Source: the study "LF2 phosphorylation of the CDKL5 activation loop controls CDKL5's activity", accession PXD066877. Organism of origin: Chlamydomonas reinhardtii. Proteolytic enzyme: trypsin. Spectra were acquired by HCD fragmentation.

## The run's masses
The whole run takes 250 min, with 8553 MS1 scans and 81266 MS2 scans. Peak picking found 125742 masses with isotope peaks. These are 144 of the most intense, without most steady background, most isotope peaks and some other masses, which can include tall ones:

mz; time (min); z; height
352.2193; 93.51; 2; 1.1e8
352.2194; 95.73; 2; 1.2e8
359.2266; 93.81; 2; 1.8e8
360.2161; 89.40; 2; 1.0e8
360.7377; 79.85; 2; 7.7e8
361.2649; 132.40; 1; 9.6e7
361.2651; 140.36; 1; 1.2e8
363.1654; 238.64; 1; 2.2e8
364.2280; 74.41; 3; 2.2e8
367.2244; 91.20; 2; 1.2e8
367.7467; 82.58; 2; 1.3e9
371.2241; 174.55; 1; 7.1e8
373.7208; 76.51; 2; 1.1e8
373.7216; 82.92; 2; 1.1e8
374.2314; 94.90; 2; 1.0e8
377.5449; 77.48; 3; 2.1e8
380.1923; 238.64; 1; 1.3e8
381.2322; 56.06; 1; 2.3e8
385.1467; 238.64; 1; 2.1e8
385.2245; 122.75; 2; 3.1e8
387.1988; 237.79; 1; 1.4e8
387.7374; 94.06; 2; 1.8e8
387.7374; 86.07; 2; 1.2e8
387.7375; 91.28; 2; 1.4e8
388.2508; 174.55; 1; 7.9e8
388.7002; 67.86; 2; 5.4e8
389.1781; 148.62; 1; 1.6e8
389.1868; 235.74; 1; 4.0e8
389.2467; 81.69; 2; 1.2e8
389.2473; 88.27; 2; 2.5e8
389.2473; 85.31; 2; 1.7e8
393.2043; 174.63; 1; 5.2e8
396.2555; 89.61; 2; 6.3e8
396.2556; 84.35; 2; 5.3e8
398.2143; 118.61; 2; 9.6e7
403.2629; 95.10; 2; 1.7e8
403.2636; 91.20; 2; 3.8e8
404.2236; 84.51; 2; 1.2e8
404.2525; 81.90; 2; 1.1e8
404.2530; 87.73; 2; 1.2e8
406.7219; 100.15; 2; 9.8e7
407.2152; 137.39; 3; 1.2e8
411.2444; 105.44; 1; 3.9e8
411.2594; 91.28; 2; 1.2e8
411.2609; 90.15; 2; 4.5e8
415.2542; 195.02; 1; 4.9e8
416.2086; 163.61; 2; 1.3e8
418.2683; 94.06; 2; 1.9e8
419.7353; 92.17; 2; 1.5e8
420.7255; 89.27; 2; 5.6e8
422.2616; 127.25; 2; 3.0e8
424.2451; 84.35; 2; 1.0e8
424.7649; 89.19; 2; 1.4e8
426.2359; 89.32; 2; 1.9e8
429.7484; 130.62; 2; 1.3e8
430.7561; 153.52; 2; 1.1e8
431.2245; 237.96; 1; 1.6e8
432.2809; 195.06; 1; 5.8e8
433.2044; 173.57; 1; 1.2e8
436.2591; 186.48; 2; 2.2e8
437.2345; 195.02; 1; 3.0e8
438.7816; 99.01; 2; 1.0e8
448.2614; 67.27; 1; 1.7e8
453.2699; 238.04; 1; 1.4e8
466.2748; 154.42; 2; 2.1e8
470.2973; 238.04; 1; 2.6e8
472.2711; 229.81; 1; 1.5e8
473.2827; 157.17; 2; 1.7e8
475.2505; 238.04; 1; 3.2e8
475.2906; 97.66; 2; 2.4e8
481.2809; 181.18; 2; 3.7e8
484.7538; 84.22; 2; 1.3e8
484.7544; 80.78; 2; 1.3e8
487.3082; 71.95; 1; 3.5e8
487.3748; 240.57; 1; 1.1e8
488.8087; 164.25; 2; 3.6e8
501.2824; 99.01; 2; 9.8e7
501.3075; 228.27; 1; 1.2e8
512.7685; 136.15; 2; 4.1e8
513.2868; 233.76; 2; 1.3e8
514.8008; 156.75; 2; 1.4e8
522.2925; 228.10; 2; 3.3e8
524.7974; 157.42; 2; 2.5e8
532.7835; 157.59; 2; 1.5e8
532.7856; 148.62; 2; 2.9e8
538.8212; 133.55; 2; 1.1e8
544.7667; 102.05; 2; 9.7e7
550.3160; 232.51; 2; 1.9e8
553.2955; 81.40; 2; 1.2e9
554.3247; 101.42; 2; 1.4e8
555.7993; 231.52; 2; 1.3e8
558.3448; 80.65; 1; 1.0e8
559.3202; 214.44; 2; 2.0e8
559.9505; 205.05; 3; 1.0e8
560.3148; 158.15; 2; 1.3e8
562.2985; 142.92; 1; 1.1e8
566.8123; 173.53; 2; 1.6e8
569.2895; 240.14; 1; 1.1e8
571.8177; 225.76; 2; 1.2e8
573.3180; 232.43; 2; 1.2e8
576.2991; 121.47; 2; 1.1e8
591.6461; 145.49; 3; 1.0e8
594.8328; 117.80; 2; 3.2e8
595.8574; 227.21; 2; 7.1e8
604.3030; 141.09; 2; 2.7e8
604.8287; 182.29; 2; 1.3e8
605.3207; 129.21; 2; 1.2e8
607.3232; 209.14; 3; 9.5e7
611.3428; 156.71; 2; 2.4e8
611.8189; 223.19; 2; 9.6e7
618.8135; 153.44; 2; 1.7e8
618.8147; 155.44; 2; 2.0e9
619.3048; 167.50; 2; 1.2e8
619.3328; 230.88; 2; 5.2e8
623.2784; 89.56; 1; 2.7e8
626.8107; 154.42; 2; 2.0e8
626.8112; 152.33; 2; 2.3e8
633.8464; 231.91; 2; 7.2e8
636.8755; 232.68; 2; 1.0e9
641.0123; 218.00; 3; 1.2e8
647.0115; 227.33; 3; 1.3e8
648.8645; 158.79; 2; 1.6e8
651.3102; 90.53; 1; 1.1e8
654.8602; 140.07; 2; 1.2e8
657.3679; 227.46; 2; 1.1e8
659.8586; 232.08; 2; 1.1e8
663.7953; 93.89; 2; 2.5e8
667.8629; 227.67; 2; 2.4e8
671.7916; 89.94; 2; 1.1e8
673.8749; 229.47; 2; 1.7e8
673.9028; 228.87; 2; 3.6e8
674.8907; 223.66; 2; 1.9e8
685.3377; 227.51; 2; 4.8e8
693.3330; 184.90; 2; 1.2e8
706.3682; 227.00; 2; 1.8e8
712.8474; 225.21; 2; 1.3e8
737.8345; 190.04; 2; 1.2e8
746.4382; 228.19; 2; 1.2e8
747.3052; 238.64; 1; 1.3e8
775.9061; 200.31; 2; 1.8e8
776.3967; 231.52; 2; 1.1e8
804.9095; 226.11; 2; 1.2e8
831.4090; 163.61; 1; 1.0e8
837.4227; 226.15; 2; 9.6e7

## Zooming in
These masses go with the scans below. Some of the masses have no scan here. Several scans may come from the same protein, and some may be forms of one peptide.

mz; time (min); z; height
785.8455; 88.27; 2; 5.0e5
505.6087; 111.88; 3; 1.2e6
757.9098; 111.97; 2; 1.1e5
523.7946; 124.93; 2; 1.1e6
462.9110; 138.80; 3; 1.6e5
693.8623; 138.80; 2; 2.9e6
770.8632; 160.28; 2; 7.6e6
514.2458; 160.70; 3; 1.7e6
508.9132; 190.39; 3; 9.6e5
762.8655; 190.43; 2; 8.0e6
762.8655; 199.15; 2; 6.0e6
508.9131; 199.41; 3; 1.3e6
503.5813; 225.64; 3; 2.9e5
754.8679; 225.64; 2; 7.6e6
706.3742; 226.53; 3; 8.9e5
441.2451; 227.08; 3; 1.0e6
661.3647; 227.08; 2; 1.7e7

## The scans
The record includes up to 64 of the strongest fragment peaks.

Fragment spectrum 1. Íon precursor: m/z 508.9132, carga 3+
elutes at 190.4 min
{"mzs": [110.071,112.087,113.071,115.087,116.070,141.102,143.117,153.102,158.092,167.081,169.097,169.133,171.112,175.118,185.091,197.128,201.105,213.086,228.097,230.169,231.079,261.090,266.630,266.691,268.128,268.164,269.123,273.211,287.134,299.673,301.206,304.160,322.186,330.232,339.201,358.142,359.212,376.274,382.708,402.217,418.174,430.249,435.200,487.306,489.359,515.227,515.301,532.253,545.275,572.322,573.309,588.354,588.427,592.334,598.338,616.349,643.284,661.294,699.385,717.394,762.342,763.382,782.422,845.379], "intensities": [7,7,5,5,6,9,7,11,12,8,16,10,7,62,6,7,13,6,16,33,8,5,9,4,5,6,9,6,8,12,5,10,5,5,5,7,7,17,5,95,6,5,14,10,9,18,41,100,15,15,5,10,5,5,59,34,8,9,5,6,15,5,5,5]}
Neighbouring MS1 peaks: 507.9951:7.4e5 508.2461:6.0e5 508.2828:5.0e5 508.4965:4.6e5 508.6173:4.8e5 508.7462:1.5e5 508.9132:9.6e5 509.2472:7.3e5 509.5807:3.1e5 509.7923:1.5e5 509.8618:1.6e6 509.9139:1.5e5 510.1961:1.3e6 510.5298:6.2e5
Interpreted peaks: Imm-R-NH3 at 112.087, y1-NH3 at 158.092, y1 at 175.118, whole tag at 230.169, internal-ME at 261.090, y4(2+) at 266.630, y2-NH3 at 287.134, y2 at 304.160, internal-EPM at 358.142, b2 at 402.217, y3-NH3 at 418.174, y3 at 435.200, a3 at 487.306, y4-NH3 at 515.227, b3 at 515.301, y4 at 532.253, a4 at 588.354, b4-H2O at 598.338, b4 at 616.349, y5-H2O at 643.284, y5 at 661.294, b5-CH4SO at 699.385, y6 at 762.342, b5 at 763.382, y7-CH4SO at 845.379
Candidates, best first:
#1 (tmt)-GDLTM(ox)TEPMER (confidence 99%)
Source protein: Dynein beta chain, flagellar outer arm (ODA4, Q39565)

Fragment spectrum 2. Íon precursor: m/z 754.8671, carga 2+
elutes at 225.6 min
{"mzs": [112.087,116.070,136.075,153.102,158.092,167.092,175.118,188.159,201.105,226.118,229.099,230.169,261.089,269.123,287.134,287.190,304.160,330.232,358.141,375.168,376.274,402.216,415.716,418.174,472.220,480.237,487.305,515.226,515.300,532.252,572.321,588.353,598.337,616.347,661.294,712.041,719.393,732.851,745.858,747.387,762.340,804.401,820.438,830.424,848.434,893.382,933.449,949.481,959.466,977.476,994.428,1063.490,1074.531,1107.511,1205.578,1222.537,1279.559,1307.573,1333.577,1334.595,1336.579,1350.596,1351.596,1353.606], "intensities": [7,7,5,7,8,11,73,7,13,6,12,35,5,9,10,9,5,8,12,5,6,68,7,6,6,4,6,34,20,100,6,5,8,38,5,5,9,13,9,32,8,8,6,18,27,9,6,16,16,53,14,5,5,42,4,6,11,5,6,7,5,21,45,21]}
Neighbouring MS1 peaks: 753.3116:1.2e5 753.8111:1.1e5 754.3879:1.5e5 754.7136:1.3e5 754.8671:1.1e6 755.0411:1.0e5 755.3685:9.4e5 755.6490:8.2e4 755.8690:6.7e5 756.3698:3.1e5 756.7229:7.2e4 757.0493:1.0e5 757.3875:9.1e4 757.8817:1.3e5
Compared with scan 1, this peptide measures about 16.00 Da lighter. Shared peaks include that scan's b2, b3, b4, y1, y2, y4, y5 and y6. Shifted by that mass: that scan's b5 to 747.387.
Interpreted peaks: Imm-R-NH3 at 112.087, y1-NH3 at 158.092, y1 at 175.118, internal-PM-CO at 201.105, internal-PM at 229.099, whole tag at 230.169, internal-ME at 261.089, y2-NH3 at 287.134, b1 at 287.190, y2 at 304.160, internal-EPM at 358.141, b2 at 402.216, y3-NH3 at 418.174, a3 at 487.305, y4-NH3 at 515.226, b3 at 515.300, y4 at 532.252, a4 at 588.353, b4-H2O at 598.337, b4 at 616.347, y5 at 661.294, a5 at 719.393, precursor-H2O(2+) at 745.858, b5 at 747.387, y6 at 762.340, a6 at 820.438, b6-H2O at 830.424, b6 at 848.434, y7 at 893.382, a7 at 949.481, b7-H2O at 959.466, b7 at 977.476, y8 at 994.428, b8 at 1074.531, y9 at 1107.511, b9 at 1205.578, y10 at 1222.537
Candidates, best first:
#1 (tmt)-GDLTMTEPMER (confidence 99%)
Source protein: Dynein beta chain, flagellar outer arm (ODA4, Q39565)

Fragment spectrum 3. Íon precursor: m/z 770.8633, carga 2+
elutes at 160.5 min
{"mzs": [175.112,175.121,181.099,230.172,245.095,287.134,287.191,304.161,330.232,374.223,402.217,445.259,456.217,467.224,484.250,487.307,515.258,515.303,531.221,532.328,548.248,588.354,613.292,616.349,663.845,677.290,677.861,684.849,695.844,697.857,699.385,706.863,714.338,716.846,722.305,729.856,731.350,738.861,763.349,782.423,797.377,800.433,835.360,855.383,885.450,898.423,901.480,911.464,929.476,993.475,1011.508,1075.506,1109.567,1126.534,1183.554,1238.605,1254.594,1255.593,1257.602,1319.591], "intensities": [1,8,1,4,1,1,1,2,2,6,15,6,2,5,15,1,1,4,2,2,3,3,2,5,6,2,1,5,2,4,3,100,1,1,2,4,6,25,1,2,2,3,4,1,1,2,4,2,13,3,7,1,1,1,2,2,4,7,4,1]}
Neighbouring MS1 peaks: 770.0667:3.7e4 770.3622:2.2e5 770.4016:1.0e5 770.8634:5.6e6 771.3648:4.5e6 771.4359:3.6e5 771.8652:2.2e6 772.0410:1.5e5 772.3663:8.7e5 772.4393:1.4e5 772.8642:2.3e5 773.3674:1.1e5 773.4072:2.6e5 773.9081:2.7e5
Compared with scan 1, the neutral mass is about 15.99 Da heavier. The peaks in common include that scan's b2, b3, b4, y1 and y2. Moved by the same mass: scan 1's y4 to 548.248, y5 to 677.290.
Interpreted peaks: y1 at 175.121, whole tag at 230.172, y2-NH3 at 287.134, b1 at 287.191, y2 at 304.161, a2 at 374.223, b2 at 402.217, y4-CH4SO at 484.250, a3 at 487.307, b3 at 515.303, y4-NH3 at 531.221, y4 at 548.248, a4 at 588.354, y5-CH4SO at 613.292, b4 at 616.349, y5 at 677.290, b5-CH4SO at 699.385, y6-CH4SO at 714.338, precursor-CH4SO(2+) at 738.861, b6-CH4SO at 800.433, b7-CH4SO at 929.476, b7 at 993.475, y9-CH4SO at 1075.506
Candidates, best first:
#1 (tmt)-GDLTM(ox)TEPM(ox)ER (confidence 99%)
Source protein: Dynein beta chain, flagellar outer arm (ODA4, Q39565)

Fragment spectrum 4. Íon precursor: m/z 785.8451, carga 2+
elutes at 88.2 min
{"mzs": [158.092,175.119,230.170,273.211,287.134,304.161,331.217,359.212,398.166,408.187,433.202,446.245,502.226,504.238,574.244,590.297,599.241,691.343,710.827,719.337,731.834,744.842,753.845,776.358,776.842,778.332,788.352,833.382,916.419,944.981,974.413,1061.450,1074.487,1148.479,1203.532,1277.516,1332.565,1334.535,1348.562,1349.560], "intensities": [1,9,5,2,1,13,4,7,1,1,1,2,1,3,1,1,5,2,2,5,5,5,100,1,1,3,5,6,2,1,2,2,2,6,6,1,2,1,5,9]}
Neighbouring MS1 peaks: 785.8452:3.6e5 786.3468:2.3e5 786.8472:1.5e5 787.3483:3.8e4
Interpreted peaks: y1-NH3 at 158.092, y1 at 175.119, whole tag at 230.170, y2-NH3 at 287.134, y2 at 304.161, a1 at 331.217, b1 at 359.212, y7(2+) at 398.166, y3 at 433.202, b2 at 446.245, y4 at 504.238, y5-NH3 at 574.244, b4 at 590.297, a5 at 691.343, b5 at 719.337, precursor-CH4SO(2+) at 753.845, b6 at 776.358, precursor-H2O(2+) at 776.842, y8-CH4SO at 788.352, b7 at 833.382, b8-CH4SO at 916.419, y10-CH4SO at 974.413, y11-CH4SO at 1061.450, b10-CH4SO at 1074.487, y12-CH4SO at 1148.479, b11-CH4SO at 1203.532, b12-CH4SO at 1332.565
Candidates, best first:
#1 (tmt)-ESSGEGGM(ox)SAEER (confidence 99%)
Source protein: Dynein beta chain, flagellar outer arm (ODA4, Q39565)

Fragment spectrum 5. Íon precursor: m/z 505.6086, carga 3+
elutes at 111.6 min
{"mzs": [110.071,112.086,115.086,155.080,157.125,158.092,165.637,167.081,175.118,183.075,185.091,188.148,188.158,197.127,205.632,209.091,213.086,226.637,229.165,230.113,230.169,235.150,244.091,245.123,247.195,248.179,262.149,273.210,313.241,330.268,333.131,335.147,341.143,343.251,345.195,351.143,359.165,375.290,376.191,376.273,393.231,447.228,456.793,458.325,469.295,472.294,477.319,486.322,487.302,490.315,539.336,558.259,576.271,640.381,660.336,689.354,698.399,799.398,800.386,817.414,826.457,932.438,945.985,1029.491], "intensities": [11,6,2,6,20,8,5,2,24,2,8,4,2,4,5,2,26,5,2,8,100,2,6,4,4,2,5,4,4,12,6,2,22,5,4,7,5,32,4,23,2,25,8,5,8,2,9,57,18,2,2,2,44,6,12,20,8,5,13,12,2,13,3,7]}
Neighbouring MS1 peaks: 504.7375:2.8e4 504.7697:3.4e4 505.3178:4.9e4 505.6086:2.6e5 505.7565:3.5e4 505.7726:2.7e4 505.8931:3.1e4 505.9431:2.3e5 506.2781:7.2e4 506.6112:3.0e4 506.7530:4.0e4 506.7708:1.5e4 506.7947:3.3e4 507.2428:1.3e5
Interpreted peaks: Imm-R-NH3 at 112.086, y1-NH3 at 158.092, y1 at 175.118, internal-PD-CO at 185.091, internal-PD at 213.086, whole tag at 230.169, b2-NH3(2+) at 235.150, internal-DQ at 244.091, y2-NH3 at 245.123, y2 at 262.149, a1 at 330.268, internal-QPD at 341.143, y3-NH3 at 359.165, y3 at 376.191, y4 at 447.228, a2 at 458.325, b2-NH3 at 469.295, b2 at 486.322, y5-H2O at 558.259, y5 at 576.271, y6 at 689.354, b4 at 698.399, y7-H2O at 799.398, y7-NH3 at 800.386, y7 at 817.414, b5 at 826.457, y8 at 932.438, y9 at 1029.491
Candidates, best first:
#1 K(tmt)QPDQIEANSR (confidence 85%)
#2 (tmt)-KQPDQIEANSR (confidence 15%)
The fragments leave the site open.
Source protein: Dynein beta chain, flagellar outer arm (ODA4, Q39565)

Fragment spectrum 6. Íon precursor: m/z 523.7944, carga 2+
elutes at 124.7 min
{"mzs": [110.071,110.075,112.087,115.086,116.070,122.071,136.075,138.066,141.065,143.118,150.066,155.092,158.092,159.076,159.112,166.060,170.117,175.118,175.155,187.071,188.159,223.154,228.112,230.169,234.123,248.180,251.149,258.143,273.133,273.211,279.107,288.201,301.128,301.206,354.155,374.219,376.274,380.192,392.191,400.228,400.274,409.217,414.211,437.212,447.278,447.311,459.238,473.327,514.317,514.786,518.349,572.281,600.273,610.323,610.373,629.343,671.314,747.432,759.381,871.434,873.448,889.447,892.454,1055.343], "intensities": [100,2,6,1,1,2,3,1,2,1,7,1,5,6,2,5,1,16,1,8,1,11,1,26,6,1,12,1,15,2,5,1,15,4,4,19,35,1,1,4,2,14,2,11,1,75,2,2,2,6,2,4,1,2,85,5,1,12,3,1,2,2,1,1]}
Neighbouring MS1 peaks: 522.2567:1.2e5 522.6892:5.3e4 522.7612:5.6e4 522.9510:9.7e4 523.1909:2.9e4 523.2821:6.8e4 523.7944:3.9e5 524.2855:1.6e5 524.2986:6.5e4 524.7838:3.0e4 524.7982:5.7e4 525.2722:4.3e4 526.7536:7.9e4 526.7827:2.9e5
Interpreted peaks: Imm-H at 110.071, Imm-Y at 136.075, a2 at 159.076, b2 at 187.071, internal-LH-CO at 223.154, whole tag at 230.169, internal-LH at 251.149, internal-HY-CO at 273.133, internal-HY at 301.128, y4(2+) at 374.219, y1 at 376.274, internal-ELH at 380.192, a4 at 409.217, internal-LHY at 414.211, b4 at 437.212, y2 at 447.311, precursor-H2O(2+) at 514.786, a5 at 572.281, b5 at 600.273, y3 at 610.373, b6 at 671.314, y4 at 747.432
Candidates, best first:
#1 GELHYAK(tmt) (confidence 95%)
Source protein: Dynein beta chain, flagellar outer arm (ODA4, Q39565)

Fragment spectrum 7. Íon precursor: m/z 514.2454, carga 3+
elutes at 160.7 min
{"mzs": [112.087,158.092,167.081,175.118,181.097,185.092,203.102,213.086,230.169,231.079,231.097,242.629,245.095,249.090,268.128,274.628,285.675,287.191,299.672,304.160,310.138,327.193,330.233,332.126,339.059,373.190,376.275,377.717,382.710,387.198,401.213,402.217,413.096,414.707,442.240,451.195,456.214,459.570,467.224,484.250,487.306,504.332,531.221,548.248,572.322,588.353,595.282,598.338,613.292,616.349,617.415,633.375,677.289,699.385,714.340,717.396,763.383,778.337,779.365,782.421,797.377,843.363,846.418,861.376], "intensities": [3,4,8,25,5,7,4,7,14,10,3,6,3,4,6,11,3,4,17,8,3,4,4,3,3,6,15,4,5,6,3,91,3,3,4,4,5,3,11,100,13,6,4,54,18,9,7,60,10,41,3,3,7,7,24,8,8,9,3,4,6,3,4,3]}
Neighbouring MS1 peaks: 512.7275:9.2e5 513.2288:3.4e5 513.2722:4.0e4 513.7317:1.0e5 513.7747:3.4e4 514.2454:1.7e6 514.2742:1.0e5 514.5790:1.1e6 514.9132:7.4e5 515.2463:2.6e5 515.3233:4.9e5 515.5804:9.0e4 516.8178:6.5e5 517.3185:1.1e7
The same neutral mass as scan 3, at another charge and at about the same time. The peaks in common include that scan's b1, b2, b4, y1, y2, y4 and y5.
Interpreted peaks: Imm-R-NH3 at 112.087, y1-NH3 at 158.092, y1 at 175.118, internal-TE-CO at 203.102, internal-TE-H2O at 213.086, whole tag at 230.169, internal-TM(ox)-H2O at 231.079, internal-TE at 231.097, y4-CH4SO(2+) at 242.629, internal-PM(ox) at 245.095, internal-TM(ox) at 249.090, y4(2+) at 274.628, b1 at 287.191, y2 at 304.160, y3-CH4SO at 387.198, b2 at 402.217, y3 at 451.195, y4-CH4SO at 484.250, a3 at 487.306, y4-NH3 at 531.221, y4 at 548.248, a4 at 588.353, b4-H2O at 598.338, y5-CH4SO at 613.292, b4 at 616.349, y5 at 677.289, b5-CH4SO at 699.385, y6-CH4SO at 714.340, b5 at 763.383, y6 at 778.337, b6-H2O at 846.418, y7-CH4SO at 861.376
Candidates, best first:
#1 (tmt)-GDLTM(ox)TEPM(ox)ER (confidence 99%)
Source protein: Dynein beta chain, flagellar outer arm (ODA4, Q39565)

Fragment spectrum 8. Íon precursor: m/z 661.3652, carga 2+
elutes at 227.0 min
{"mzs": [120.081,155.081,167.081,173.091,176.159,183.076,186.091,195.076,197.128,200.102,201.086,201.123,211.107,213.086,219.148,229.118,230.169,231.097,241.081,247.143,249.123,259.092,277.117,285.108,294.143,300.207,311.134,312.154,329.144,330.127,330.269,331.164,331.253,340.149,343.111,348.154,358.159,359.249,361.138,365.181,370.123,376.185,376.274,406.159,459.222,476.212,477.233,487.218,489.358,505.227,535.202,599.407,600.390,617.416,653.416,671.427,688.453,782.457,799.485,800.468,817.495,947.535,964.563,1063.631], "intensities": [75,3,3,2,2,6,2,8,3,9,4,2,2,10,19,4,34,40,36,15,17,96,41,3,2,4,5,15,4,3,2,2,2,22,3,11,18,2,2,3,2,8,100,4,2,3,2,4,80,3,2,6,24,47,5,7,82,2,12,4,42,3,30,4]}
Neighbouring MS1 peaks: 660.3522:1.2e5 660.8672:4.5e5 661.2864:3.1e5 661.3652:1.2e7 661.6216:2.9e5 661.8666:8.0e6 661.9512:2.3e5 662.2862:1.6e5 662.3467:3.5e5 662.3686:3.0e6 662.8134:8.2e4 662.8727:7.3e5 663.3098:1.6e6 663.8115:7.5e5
Interpreted peaks: Imm-F at 120.081, internal-EA-CO at 173.091, internal-EA-H2O at 183.076, internal-AQ at 200.102, internal-EA at 201.086, internal-EV-CO at 201.123, internal-EV-H2O at 211.107, internal-VF-CO at 219.148, internal-EV at 229.118, whole tag at 230.169, a2 at 231.097, b2-H2O at 241.081, internal-VF at 247.143, internal-FE-CO at 249.123, b2 at 259.092, internal-FE at 277.117, internal-EAQ-H2O at 311.134, internal-EAQ at 329.144, b3-H2O at 340.149, internal-FEA at 348.154, b3 at 358.159, y1-NH3 at 359.249, internal-EVF at 376.185, y1 at 376.274, internal-FEAQ at 476.212, a4 at 477.233, b4-H2O at 487.218, y2 at 489.358, b4 at 505.227, y3-H2O at 599.407, y3-NH3 at 600.390, y3 at 617.416, y4-NH3 at 671.427, y4 at 688.453, y5-H2O at 799.485, y5-NH3 at 800.468, y5 at 817.495, y6-NH3 at 947.535, y6 at 964.563, y7 at 1063.631
Candidates, best first:
#1 EEVFEAQLK(tmt) (confidence 99%)
Source protein: Dynein beta chain, flagellar outer arm (ODA4, Q39565)

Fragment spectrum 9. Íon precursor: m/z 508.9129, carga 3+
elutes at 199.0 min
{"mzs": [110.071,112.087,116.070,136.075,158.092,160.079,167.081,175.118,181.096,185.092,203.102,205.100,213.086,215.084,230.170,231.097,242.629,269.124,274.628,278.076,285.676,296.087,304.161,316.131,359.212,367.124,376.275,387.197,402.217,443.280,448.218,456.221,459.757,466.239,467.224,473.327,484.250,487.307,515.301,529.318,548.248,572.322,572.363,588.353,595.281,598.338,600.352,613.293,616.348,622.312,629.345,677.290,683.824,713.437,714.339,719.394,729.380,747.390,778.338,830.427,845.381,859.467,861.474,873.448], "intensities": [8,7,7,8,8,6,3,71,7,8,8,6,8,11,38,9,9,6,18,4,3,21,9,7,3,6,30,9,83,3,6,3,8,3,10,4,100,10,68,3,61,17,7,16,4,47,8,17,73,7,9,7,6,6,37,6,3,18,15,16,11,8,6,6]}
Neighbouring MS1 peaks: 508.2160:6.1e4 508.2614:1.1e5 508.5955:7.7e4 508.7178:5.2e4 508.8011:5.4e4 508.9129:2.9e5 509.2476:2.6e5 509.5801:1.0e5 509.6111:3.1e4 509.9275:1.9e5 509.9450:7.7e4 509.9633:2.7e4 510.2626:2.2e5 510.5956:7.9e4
The same precursor as scan 1, but 9 min later. A modification may sit on another residue here, which would move the fragments between the two sites. The peaks in common include scan 1's b2, b3, b4, y1 and y2.
Interpreted peaks: Imm-R-NH3 at 112.087, y1-NH3 at 158.092, y1 at 175.118, internal-TE-CO at 203.102, internal-TE-H2O at 213.086, whole tag at 230.170, internal-TE at 231.097, y4-CH4SO(2+) at 242.629, y4(2+) at 274.628, y2 at 304.161, y3-CH4SO at 387.197, b2 at 402.217, y4-CH4SO at 484.250, a3 at 487.307, b3 at 515.301, y4 at 548.248, a4 at 588.353, b4-H2O at 598.338, y5-CH4SO at 613.293, b4 at 616.348, y5 at 677.290, y6-CH4SO at 714.339, a5 at 719.394, b5-H2O at 729.380, b5 at 747.390, y6 at 778.338, b6-H2O at 830.427, y7-CH4SO at 845.381
Candidates, best first:
#1 (tmt)-GDLTMTEPM(ox)ER (confidence 99%)
Source protein: Dynein beta chain, flagellar outer arm (ODA4, Q39565)

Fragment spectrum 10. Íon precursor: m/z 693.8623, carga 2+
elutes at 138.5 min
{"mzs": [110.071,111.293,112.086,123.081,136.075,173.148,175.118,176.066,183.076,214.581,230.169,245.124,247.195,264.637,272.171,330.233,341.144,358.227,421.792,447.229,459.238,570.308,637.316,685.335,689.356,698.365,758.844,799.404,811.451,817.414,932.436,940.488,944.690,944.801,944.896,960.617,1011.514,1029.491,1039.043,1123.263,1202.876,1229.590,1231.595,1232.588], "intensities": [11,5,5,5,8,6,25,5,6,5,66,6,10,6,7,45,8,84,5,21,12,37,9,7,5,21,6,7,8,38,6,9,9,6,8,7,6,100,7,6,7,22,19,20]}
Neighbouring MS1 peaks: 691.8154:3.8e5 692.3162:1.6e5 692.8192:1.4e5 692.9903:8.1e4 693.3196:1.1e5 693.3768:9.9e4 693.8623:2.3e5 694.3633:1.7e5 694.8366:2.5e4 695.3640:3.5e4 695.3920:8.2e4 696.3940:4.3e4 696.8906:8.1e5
Compared with scan 5, the neutral mass is about 128.09 Da lighter. Recurring here: scan 5's y1, y4, y6, y7, y8 and y9. Shifted by that mass: scan 5's b2 to 358.227 (b1 here), b4 to 570.308 (b3 here), b5 to 698.365 (b4 here).
Interpreted peaks: Imm-R-NH3 at 112.086, y1 at 175.118, whole tag at 230.169, y2-NH3 at 245.124, a1 at 330.233, internal-PDQ at 341.144, b1 at 358.227, y4 at 447.229, b3 at 570.308, y6 at 689.356, b4 at 698.365, y7-H2O at 799.404, b5 at 811.451, y7 at 817.414, y8 at 932.436, b6 at 940.488, y9 at 1029.491
Candidates, best first:
#1 (tmt)-QPDQIEANSR (confidence 99%)
Source protein: Dynein beta chain, flagellar outer arm (ODA4, Q39565)

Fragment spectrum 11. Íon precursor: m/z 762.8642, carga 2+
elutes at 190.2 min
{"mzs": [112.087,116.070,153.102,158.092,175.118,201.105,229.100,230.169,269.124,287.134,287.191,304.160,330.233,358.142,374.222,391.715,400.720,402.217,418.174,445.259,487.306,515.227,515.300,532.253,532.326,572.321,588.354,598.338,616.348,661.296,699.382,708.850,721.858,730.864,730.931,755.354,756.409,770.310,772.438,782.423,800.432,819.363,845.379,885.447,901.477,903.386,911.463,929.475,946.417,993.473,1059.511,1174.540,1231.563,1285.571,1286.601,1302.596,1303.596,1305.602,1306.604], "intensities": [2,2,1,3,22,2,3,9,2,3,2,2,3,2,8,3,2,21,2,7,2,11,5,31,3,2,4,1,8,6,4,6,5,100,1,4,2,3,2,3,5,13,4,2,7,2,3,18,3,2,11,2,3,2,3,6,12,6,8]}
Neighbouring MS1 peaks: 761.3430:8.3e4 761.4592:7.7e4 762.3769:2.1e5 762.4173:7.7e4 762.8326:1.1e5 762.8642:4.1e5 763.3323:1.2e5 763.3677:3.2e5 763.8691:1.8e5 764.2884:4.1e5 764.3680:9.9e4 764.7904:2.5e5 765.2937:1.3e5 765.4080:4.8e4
The same neutral mass as scan 9, at another charge, but 9 min earlier. A modification may sit on another residue here, which would move the fragments between the two sites. The peaks in common include scan 9's b2, b3, b4, y1 and y2.
Interpreted peaks: Imm-R-NH3 at 112.087, y1-NH3 at 158.092, y1 at 175.118, whole tag at 230.169, y2-NH3 at 287.134, b1 at 287.191, y2 at 304.160, internal-EPM at 358.142, a2 at 374.222, b2 at 402.217, y3-NH3 at 418.174, a3 at 487.306, y4-NH3 at 515.227, b3 at 515.300, y4 at 532.253, a4 at 588.354, b4-H2O at 598.338, b4 at 616.348, y5 at 661.296, b5-CH4SO at 699.382, precursor-CH4SO(2+) at 730.864, b6-CH4SO at 800.432, y7-CH4SO at 845.379, b7-CH4SO at 929.475, b7 at 993.473, y9-CH4SO at 1059.511, y10-CH4SO at 1174.540, b10-CH4SO at 1286.601
Candidates, best first:
#1 (tmt)-GDLTM(ox)TEPMER (confidence 99%)
Source protein: Dynein beta chain, flagellar outer arm (ODA4, Q39565)

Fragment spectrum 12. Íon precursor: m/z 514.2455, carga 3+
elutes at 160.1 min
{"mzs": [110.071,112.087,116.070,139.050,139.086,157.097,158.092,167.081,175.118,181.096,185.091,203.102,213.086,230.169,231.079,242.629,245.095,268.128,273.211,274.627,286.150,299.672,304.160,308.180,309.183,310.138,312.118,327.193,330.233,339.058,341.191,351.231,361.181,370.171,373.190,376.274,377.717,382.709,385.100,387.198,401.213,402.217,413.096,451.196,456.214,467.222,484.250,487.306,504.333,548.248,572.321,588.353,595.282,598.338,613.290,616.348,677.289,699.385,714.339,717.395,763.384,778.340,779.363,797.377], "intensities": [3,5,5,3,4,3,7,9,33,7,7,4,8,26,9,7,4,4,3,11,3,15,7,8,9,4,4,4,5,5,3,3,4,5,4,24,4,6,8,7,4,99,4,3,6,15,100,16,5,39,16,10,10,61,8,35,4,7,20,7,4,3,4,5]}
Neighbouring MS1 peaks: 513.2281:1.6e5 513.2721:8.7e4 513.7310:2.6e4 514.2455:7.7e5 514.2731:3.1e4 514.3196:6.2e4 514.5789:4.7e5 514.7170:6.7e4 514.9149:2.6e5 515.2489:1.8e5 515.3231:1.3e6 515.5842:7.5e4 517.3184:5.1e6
Same precursor as scan 7. Recurring here: that scan's b5, y1, y2, y3, y4, y4(2+), y5 and y6.
Interpreted peaks: Imm-R-NH3 at 112.087, y1-NH3 at 158.092, y1 at 175.118, whole tag at 230.169, y4-CH4SO(2+) at 242.629, internal-PM(ox) at 245.095, y4(2+) at 274.627, y2-H2O at 286.150, y2 at 304.160, y3-CH4SO at 387.198, b2 at 402.217, y3 at 451.196, y4-CH4SO at 484.250, a3 at 487.306, y4 at 548.248, a4 at 588.353, b4-H2O at 598.338, y5-CH4SO at 613.290, b4 at 616.348, y5 at 677.289, b5-CH4SO at 699.385, y6-CH4SO at 714.339, b5 at 763.384, y6 at 778.340
Candidates, best first:
#1 (tmt)-GDLTM(ox)TEPM(ox)ER (confidence 99%)
Source protein: Dynein beta chain, flagellar outer arm (ODA4, Q39565)

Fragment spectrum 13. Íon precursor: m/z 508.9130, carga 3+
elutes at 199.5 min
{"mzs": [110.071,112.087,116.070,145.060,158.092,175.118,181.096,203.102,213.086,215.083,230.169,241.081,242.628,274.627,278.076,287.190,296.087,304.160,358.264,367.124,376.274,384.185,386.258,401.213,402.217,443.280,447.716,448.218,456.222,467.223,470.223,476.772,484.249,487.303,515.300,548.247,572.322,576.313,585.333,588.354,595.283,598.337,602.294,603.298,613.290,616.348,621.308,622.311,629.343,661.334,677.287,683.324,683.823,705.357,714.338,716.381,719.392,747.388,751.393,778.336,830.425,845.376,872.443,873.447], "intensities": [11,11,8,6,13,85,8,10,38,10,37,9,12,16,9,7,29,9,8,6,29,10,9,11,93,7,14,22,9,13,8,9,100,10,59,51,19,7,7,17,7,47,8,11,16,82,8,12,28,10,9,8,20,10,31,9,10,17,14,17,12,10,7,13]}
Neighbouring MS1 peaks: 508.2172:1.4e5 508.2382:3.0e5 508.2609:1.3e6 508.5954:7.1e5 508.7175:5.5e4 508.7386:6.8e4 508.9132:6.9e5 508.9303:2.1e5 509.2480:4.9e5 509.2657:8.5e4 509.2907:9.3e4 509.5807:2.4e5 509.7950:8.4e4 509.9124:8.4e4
The same precursor as scan 9. The peaks in common include that scan's b4, b5, y1, y2, y4, y4(2+), y5 and y6.
Interpreted peaks: Imm-R-NH3 at 112.087, y1-NH3 at 158.092, y1 at 175.118, whole tag at 230.169, y4-CH4SO(2+) at 242.628, y4(2+) at 274.627, b1 at 287.190, y2 at 304.160, b2 at 402.217, y4-CH4SO at 484.249, a3 at 487.303, b3 at 515.300, y4 at 548.247, a4 at 588.354, b4-H2O at 598.337, y5-CH4SO at 613.290, b4 at 616.348, y5 at 677.287, y6-CH4SO at 714.338, a5 at 719.392, b5 at 747.388, y6 at 778.336, b6-H2O at 830.425, y7-CH4SO at 845.376
Candidates, best first:
#1 (tmt)-GDLTMTEPM(ox)ER (confidence 99%)
Source protein: Dynein beta chain, flagellar outer arm (ODA4, Q39565)

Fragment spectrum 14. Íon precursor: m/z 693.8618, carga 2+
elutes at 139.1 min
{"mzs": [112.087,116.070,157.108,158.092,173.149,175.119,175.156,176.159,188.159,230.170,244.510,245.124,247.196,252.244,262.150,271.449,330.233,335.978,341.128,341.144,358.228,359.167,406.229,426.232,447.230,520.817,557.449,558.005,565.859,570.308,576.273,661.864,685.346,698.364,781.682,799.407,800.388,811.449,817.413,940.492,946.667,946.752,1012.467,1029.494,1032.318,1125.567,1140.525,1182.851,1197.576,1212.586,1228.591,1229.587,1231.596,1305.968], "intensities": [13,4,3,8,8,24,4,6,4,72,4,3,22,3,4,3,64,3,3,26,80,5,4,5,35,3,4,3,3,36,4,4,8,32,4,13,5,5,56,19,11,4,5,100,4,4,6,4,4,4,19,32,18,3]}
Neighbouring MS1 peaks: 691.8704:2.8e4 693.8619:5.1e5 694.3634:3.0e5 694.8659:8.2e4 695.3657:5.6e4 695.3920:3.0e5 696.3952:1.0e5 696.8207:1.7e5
Same precursor as scan 10. The peaks in common include that scan's b3, b4, b5, b6, y1, y4, y7 and y9.
Interpreted peaks: Imm-R-NH3 at 112.087, y1-H2O at 157.108, y1-NH3 at 158.092, y1 at 175.119, whole tag at 230.170, y2-NH3 at 245.124, y2 at 262.150, a1 at 330.233, internal-PDQ at 341.144, b1 at 358.228, y3-NH3 at 359.167, y4 at 447.230, b3 at 570.308, y5 at 576.273, precursor-NH3(2+) at 685.346, b4 at 698.364, y7-H2O at 799.407, y7-NH3 at 800.388, b5 at 811.449, y7 at 817.413, b6 at 940.492, y9-NH3 at 1012.467, y9 at 1029.494, b8 at 1125.567
Candidates, best first:
#1 (tmt)-QPDQIEANSR (confidence 99%)
Source protein: Dynein beta chain, flagellar outer arm (ODA4, Q39565)

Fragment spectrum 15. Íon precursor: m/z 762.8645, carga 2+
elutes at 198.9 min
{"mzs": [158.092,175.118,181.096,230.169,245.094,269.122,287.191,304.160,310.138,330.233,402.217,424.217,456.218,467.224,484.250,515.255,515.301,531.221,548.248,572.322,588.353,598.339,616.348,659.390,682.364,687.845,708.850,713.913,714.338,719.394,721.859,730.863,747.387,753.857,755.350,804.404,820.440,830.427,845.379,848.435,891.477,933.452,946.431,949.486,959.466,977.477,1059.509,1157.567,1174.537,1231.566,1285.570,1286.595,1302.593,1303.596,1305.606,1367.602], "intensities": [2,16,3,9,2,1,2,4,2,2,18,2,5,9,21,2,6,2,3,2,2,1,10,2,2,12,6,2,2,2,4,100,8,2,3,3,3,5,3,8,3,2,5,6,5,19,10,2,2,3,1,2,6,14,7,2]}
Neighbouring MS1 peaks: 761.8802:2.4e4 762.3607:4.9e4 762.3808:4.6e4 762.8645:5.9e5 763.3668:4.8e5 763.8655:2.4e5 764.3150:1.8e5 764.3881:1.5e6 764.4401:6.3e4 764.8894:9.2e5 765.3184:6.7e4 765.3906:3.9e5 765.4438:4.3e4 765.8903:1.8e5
Same precursor as scan 11, but 9 min later. A modification may sit on another residue here, which would move the fragments between the two sites. The peaks in common include scan 11's b1, b2, b3, b4, y1 and y2.
Interpreted peaks: y1-NH3 at 158.092, y1 at 175.118, whole tag at 230.169, b1 at 287.191, y2 at 304.160, b2 at 402.217, y4-CH4SO at 484.250, b3 at 515.301, y4-NH3 at 531.221, y4 at 548.248, a4 at 588.353, b4-H2O at 598.339, b4 at 616.348, y6-CH4SO at 714.338, a5 at 719.394, precursor-CH4SO(2+) at 730.863, b5 at 747.387, precursor-H2O(2+) at 753.857, a6 at 820.440, b6-H2O at 830.427, y7-CH4SO at 845.379, b6 at 848.435, y8-CH4SO at 946.431, a7 at 949.486, b7-H2O at 959.466, b7 at 977.477, y9-CH4SO at 1059.509, b9-CH4SO at 1157.567, y10-CH4SO at 1174.537
Candidates, best first:
#1 (tmt)-GDLTMTEPM(ox)ER (confidence 99%)
Source protein: Dynein beta chain, flagellar outer arm (ODA4, Q39565)

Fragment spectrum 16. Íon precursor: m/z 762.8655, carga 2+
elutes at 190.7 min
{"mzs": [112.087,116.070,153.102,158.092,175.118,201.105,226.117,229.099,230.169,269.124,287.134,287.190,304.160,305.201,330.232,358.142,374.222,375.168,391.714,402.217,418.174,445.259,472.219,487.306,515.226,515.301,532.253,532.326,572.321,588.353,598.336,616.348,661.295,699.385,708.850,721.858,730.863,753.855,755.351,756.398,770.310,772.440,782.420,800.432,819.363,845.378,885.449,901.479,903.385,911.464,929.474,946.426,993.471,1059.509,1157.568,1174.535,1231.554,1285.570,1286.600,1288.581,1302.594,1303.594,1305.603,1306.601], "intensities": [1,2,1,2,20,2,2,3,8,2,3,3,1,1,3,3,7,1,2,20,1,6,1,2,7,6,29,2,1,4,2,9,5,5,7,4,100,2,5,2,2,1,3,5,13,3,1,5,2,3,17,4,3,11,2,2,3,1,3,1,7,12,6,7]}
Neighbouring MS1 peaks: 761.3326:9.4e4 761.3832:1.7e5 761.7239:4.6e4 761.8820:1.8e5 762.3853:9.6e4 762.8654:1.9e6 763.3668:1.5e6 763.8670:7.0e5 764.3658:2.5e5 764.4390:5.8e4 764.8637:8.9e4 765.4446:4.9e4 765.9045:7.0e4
Same neutral mass as scan 9, at another charge, but 8 min earlier. A modification may sit on another residue here, which would move the fragments between the two sites. Recurring here: scan 9's b2, b3, b4, y1 and y2.
Interpreted peaks: Imm-R-NH3 at 112.087, y1-NH3 at 158.092, y1 at 175.118, whole tag at 230.169, y2-NH3 at 287.134, b1 at 287.190, y2 at 304.160, internal-EPM at 358.142, a2 at 374.222, b2 at 402.217, y3-NH3 at 418.174, a3 at 487.306, y4-NH3 at 515.226, b3 at 515.301, y4 at 532.253, a4 at 588.353, b4-H2O at 598.336, b4 at 616.348, y5 at 661.295, b5-CH4SO at 699.385, precursor-CH4SO(2+) at 730.863, precursor-H2O(2+) at 753.855, b6-CH4SO at 800.432, y7-CH4SO at 845.378, b7-CH4SO at 929.474, y8-CH4SO at 946.426, b7 at 993.471, y9-CH4SO at 1059.509, b9-CH4SO at 1157.568, y10-CH4SO at 1174.535, b10-CH4SO at 1286.600
Candidates, best first:
#1 (tmt)-GDLTM(ox)TEPMER (confidence 99%)
Source protein: Dynein beta chain, flagellar outer arm (ODA4, Q39565)

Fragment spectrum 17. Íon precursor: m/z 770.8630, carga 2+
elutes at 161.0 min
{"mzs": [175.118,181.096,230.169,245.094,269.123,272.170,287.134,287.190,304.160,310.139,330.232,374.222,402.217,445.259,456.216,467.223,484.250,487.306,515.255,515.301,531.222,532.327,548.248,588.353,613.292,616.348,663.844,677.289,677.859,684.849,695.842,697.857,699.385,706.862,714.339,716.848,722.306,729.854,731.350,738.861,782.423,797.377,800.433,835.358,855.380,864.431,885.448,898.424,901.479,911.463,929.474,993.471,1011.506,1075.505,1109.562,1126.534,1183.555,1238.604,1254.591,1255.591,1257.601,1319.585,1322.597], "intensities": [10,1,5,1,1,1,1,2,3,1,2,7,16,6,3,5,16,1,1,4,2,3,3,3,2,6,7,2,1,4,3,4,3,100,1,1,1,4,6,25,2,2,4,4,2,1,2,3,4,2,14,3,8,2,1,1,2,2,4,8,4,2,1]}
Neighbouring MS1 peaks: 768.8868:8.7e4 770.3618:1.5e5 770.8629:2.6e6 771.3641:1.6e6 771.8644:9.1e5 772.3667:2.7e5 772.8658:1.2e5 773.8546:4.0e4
Same precursor as scan 3. The peaks in common include that scan's b2, b3, b4, b7, y1, y2, y4 and y5.
Interpreted peaks: y1 at 175.118, whole tag at 230.169, y2-NH3 at 287.134, b1 at 287.190, y2 at 304.160, a2 at 374.222, b2 at 402.217, y4-CH4SO at 484.250, a3 at 487.306, b3 at 515.301, y4-NH3 at 531.222, y4 at 548.248, a4 at 588.353, y5-CH4SO at 613.292, b4 at 616.348, y5 at 677.289, b5-CH4SO at 699.385, y6-CH4SO at 714.339, precursor-CH4SO(2+) at 738.861, b6-CH4SO at 800.433, b6 at 864.431, b7-CH4SO at 929.474, b7 at 993.471, y9-CH4SO at 1075.505
Candidates, best first:
#1 (tmt)-GDLTM(ox)TEPM(ox)ER (confidence 99%)
Source protein: Dynein beta chain, flagellar outer arm (ODA4, Q39565)

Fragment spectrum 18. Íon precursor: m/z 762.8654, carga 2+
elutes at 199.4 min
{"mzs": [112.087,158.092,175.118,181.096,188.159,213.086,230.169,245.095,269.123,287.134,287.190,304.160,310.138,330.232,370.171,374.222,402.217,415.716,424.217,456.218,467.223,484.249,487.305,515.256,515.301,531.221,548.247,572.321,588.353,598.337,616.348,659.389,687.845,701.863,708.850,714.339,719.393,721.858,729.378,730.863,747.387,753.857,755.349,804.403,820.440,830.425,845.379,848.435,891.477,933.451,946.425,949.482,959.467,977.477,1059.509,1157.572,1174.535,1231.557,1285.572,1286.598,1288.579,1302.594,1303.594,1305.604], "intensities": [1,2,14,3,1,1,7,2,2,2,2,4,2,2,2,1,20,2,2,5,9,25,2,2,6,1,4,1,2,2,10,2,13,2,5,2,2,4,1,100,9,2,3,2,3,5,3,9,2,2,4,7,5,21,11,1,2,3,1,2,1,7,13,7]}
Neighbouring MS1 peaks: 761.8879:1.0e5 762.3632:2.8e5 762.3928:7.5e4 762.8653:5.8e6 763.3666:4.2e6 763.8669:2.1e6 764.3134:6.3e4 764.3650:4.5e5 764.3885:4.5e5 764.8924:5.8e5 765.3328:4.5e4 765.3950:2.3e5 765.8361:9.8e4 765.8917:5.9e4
The same precursor as scan 16, but 9 min later. A modification may sit on another residue here, which would move the fragments between the two sites. Shared peaks include scan 16's b1, b2, b3, b4, y1 and y2.
Interpreted peaks: Imm-R-NH3 at 112.087, y1-NH3 at 158.092, y1 at 175.118, whole tag at 230.169, y2-NH3 at 287.134, b1 at 287.190, y2 at 304.160, a2 at 374.222, b2 at 402.217, y4-CH4SO at 484.249, a3 at 487.305, b3 at 515.301, y4-NH3 at 531.221, y4 at 548.247, a4 at 588.353, b4-H2O at 598.337, b4 at 616.348, y6-CH4SO at 714.339, a5 at 719.393, b5-H2O at 729.378, precursor-CH4SO(2+) at 730.863, b5 at 747.387, precursor-H2O(2+) at 753.857, a6 at 820.440, b6-H2O at 830.425, y7-CH4SO at 845.379, b6 at 848.435, y8-CH4SO at 946.425, a7 at 949.482, b7-H2O at 959.467, b7 at 977.477, y9-CH4SO at 1059.509, b9-CH4SO at 1157.572, y10-CH4SO at 1174.535
Candidates, best first:
#1 (tmt)-GDLTMTEPM(ox)ER (confidence 99%)
Source protein: Dynein beta chain, flagellar outer arm (ODA4, Q39565)

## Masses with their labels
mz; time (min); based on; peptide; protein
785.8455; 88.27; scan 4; (tmt)-ESSGEGGM(ox)SAEER; ODA4
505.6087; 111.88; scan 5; K(tmt)QPDQIEANSR (site uncertain); ODA4
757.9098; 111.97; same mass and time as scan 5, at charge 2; K(tmt)QPDQIEANSR (site uncertain); ODA4
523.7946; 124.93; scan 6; GELHYAK(tmt); ODA4
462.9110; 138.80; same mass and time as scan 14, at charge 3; (tmt)-QPDQIEANSR; ODA4
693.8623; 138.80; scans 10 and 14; (tmt)-QPDQIEANSR; ODA4
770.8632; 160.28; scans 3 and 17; (tmt)-GDLTM(ox)TEPM(ox)ER; ODA4
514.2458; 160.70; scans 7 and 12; (tmt)-GDLTM(ox)TEPM(ox)ER; ODA4
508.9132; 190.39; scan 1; (tmt)-GDLTM(ox)TEPMER; ODA4
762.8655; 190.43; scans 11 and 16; (tmt)-GDLTM(ox)TEPMER; ODA4
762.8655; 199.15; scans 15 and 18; (tmt)-GDLTMTEPM(ox)ER; ODA4
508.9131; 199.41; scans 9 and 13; (tmt)-GDLTMTEPM(ox)ER; ODA4
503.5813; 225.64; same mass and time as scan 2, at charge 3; (tmt)-GDLTMTEPMER; ODA4
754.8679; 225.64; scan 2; (tmt)-GDLTMTEPMER; ODA4
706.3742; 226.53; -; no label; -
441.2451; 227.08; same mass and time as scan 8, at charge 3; EEVFEAQLK(tmt); ODA4
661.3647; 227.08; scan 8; EEVFEAQLK(tmt); ODA4

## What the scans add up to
- Scans 1, 2, 3, 4, 5, 6, 7, 8, 9, 10, 11, 12, 13, 14, 15, 16, 17 and 18: 6 peptides of Dynein beta chain, flagellar outer arm (ODA4, Q39565). These scans cover residues 3837-3843, 4286-4298, 4363-4373, 4464-4474 and 4540-4548 of its 4568 residues.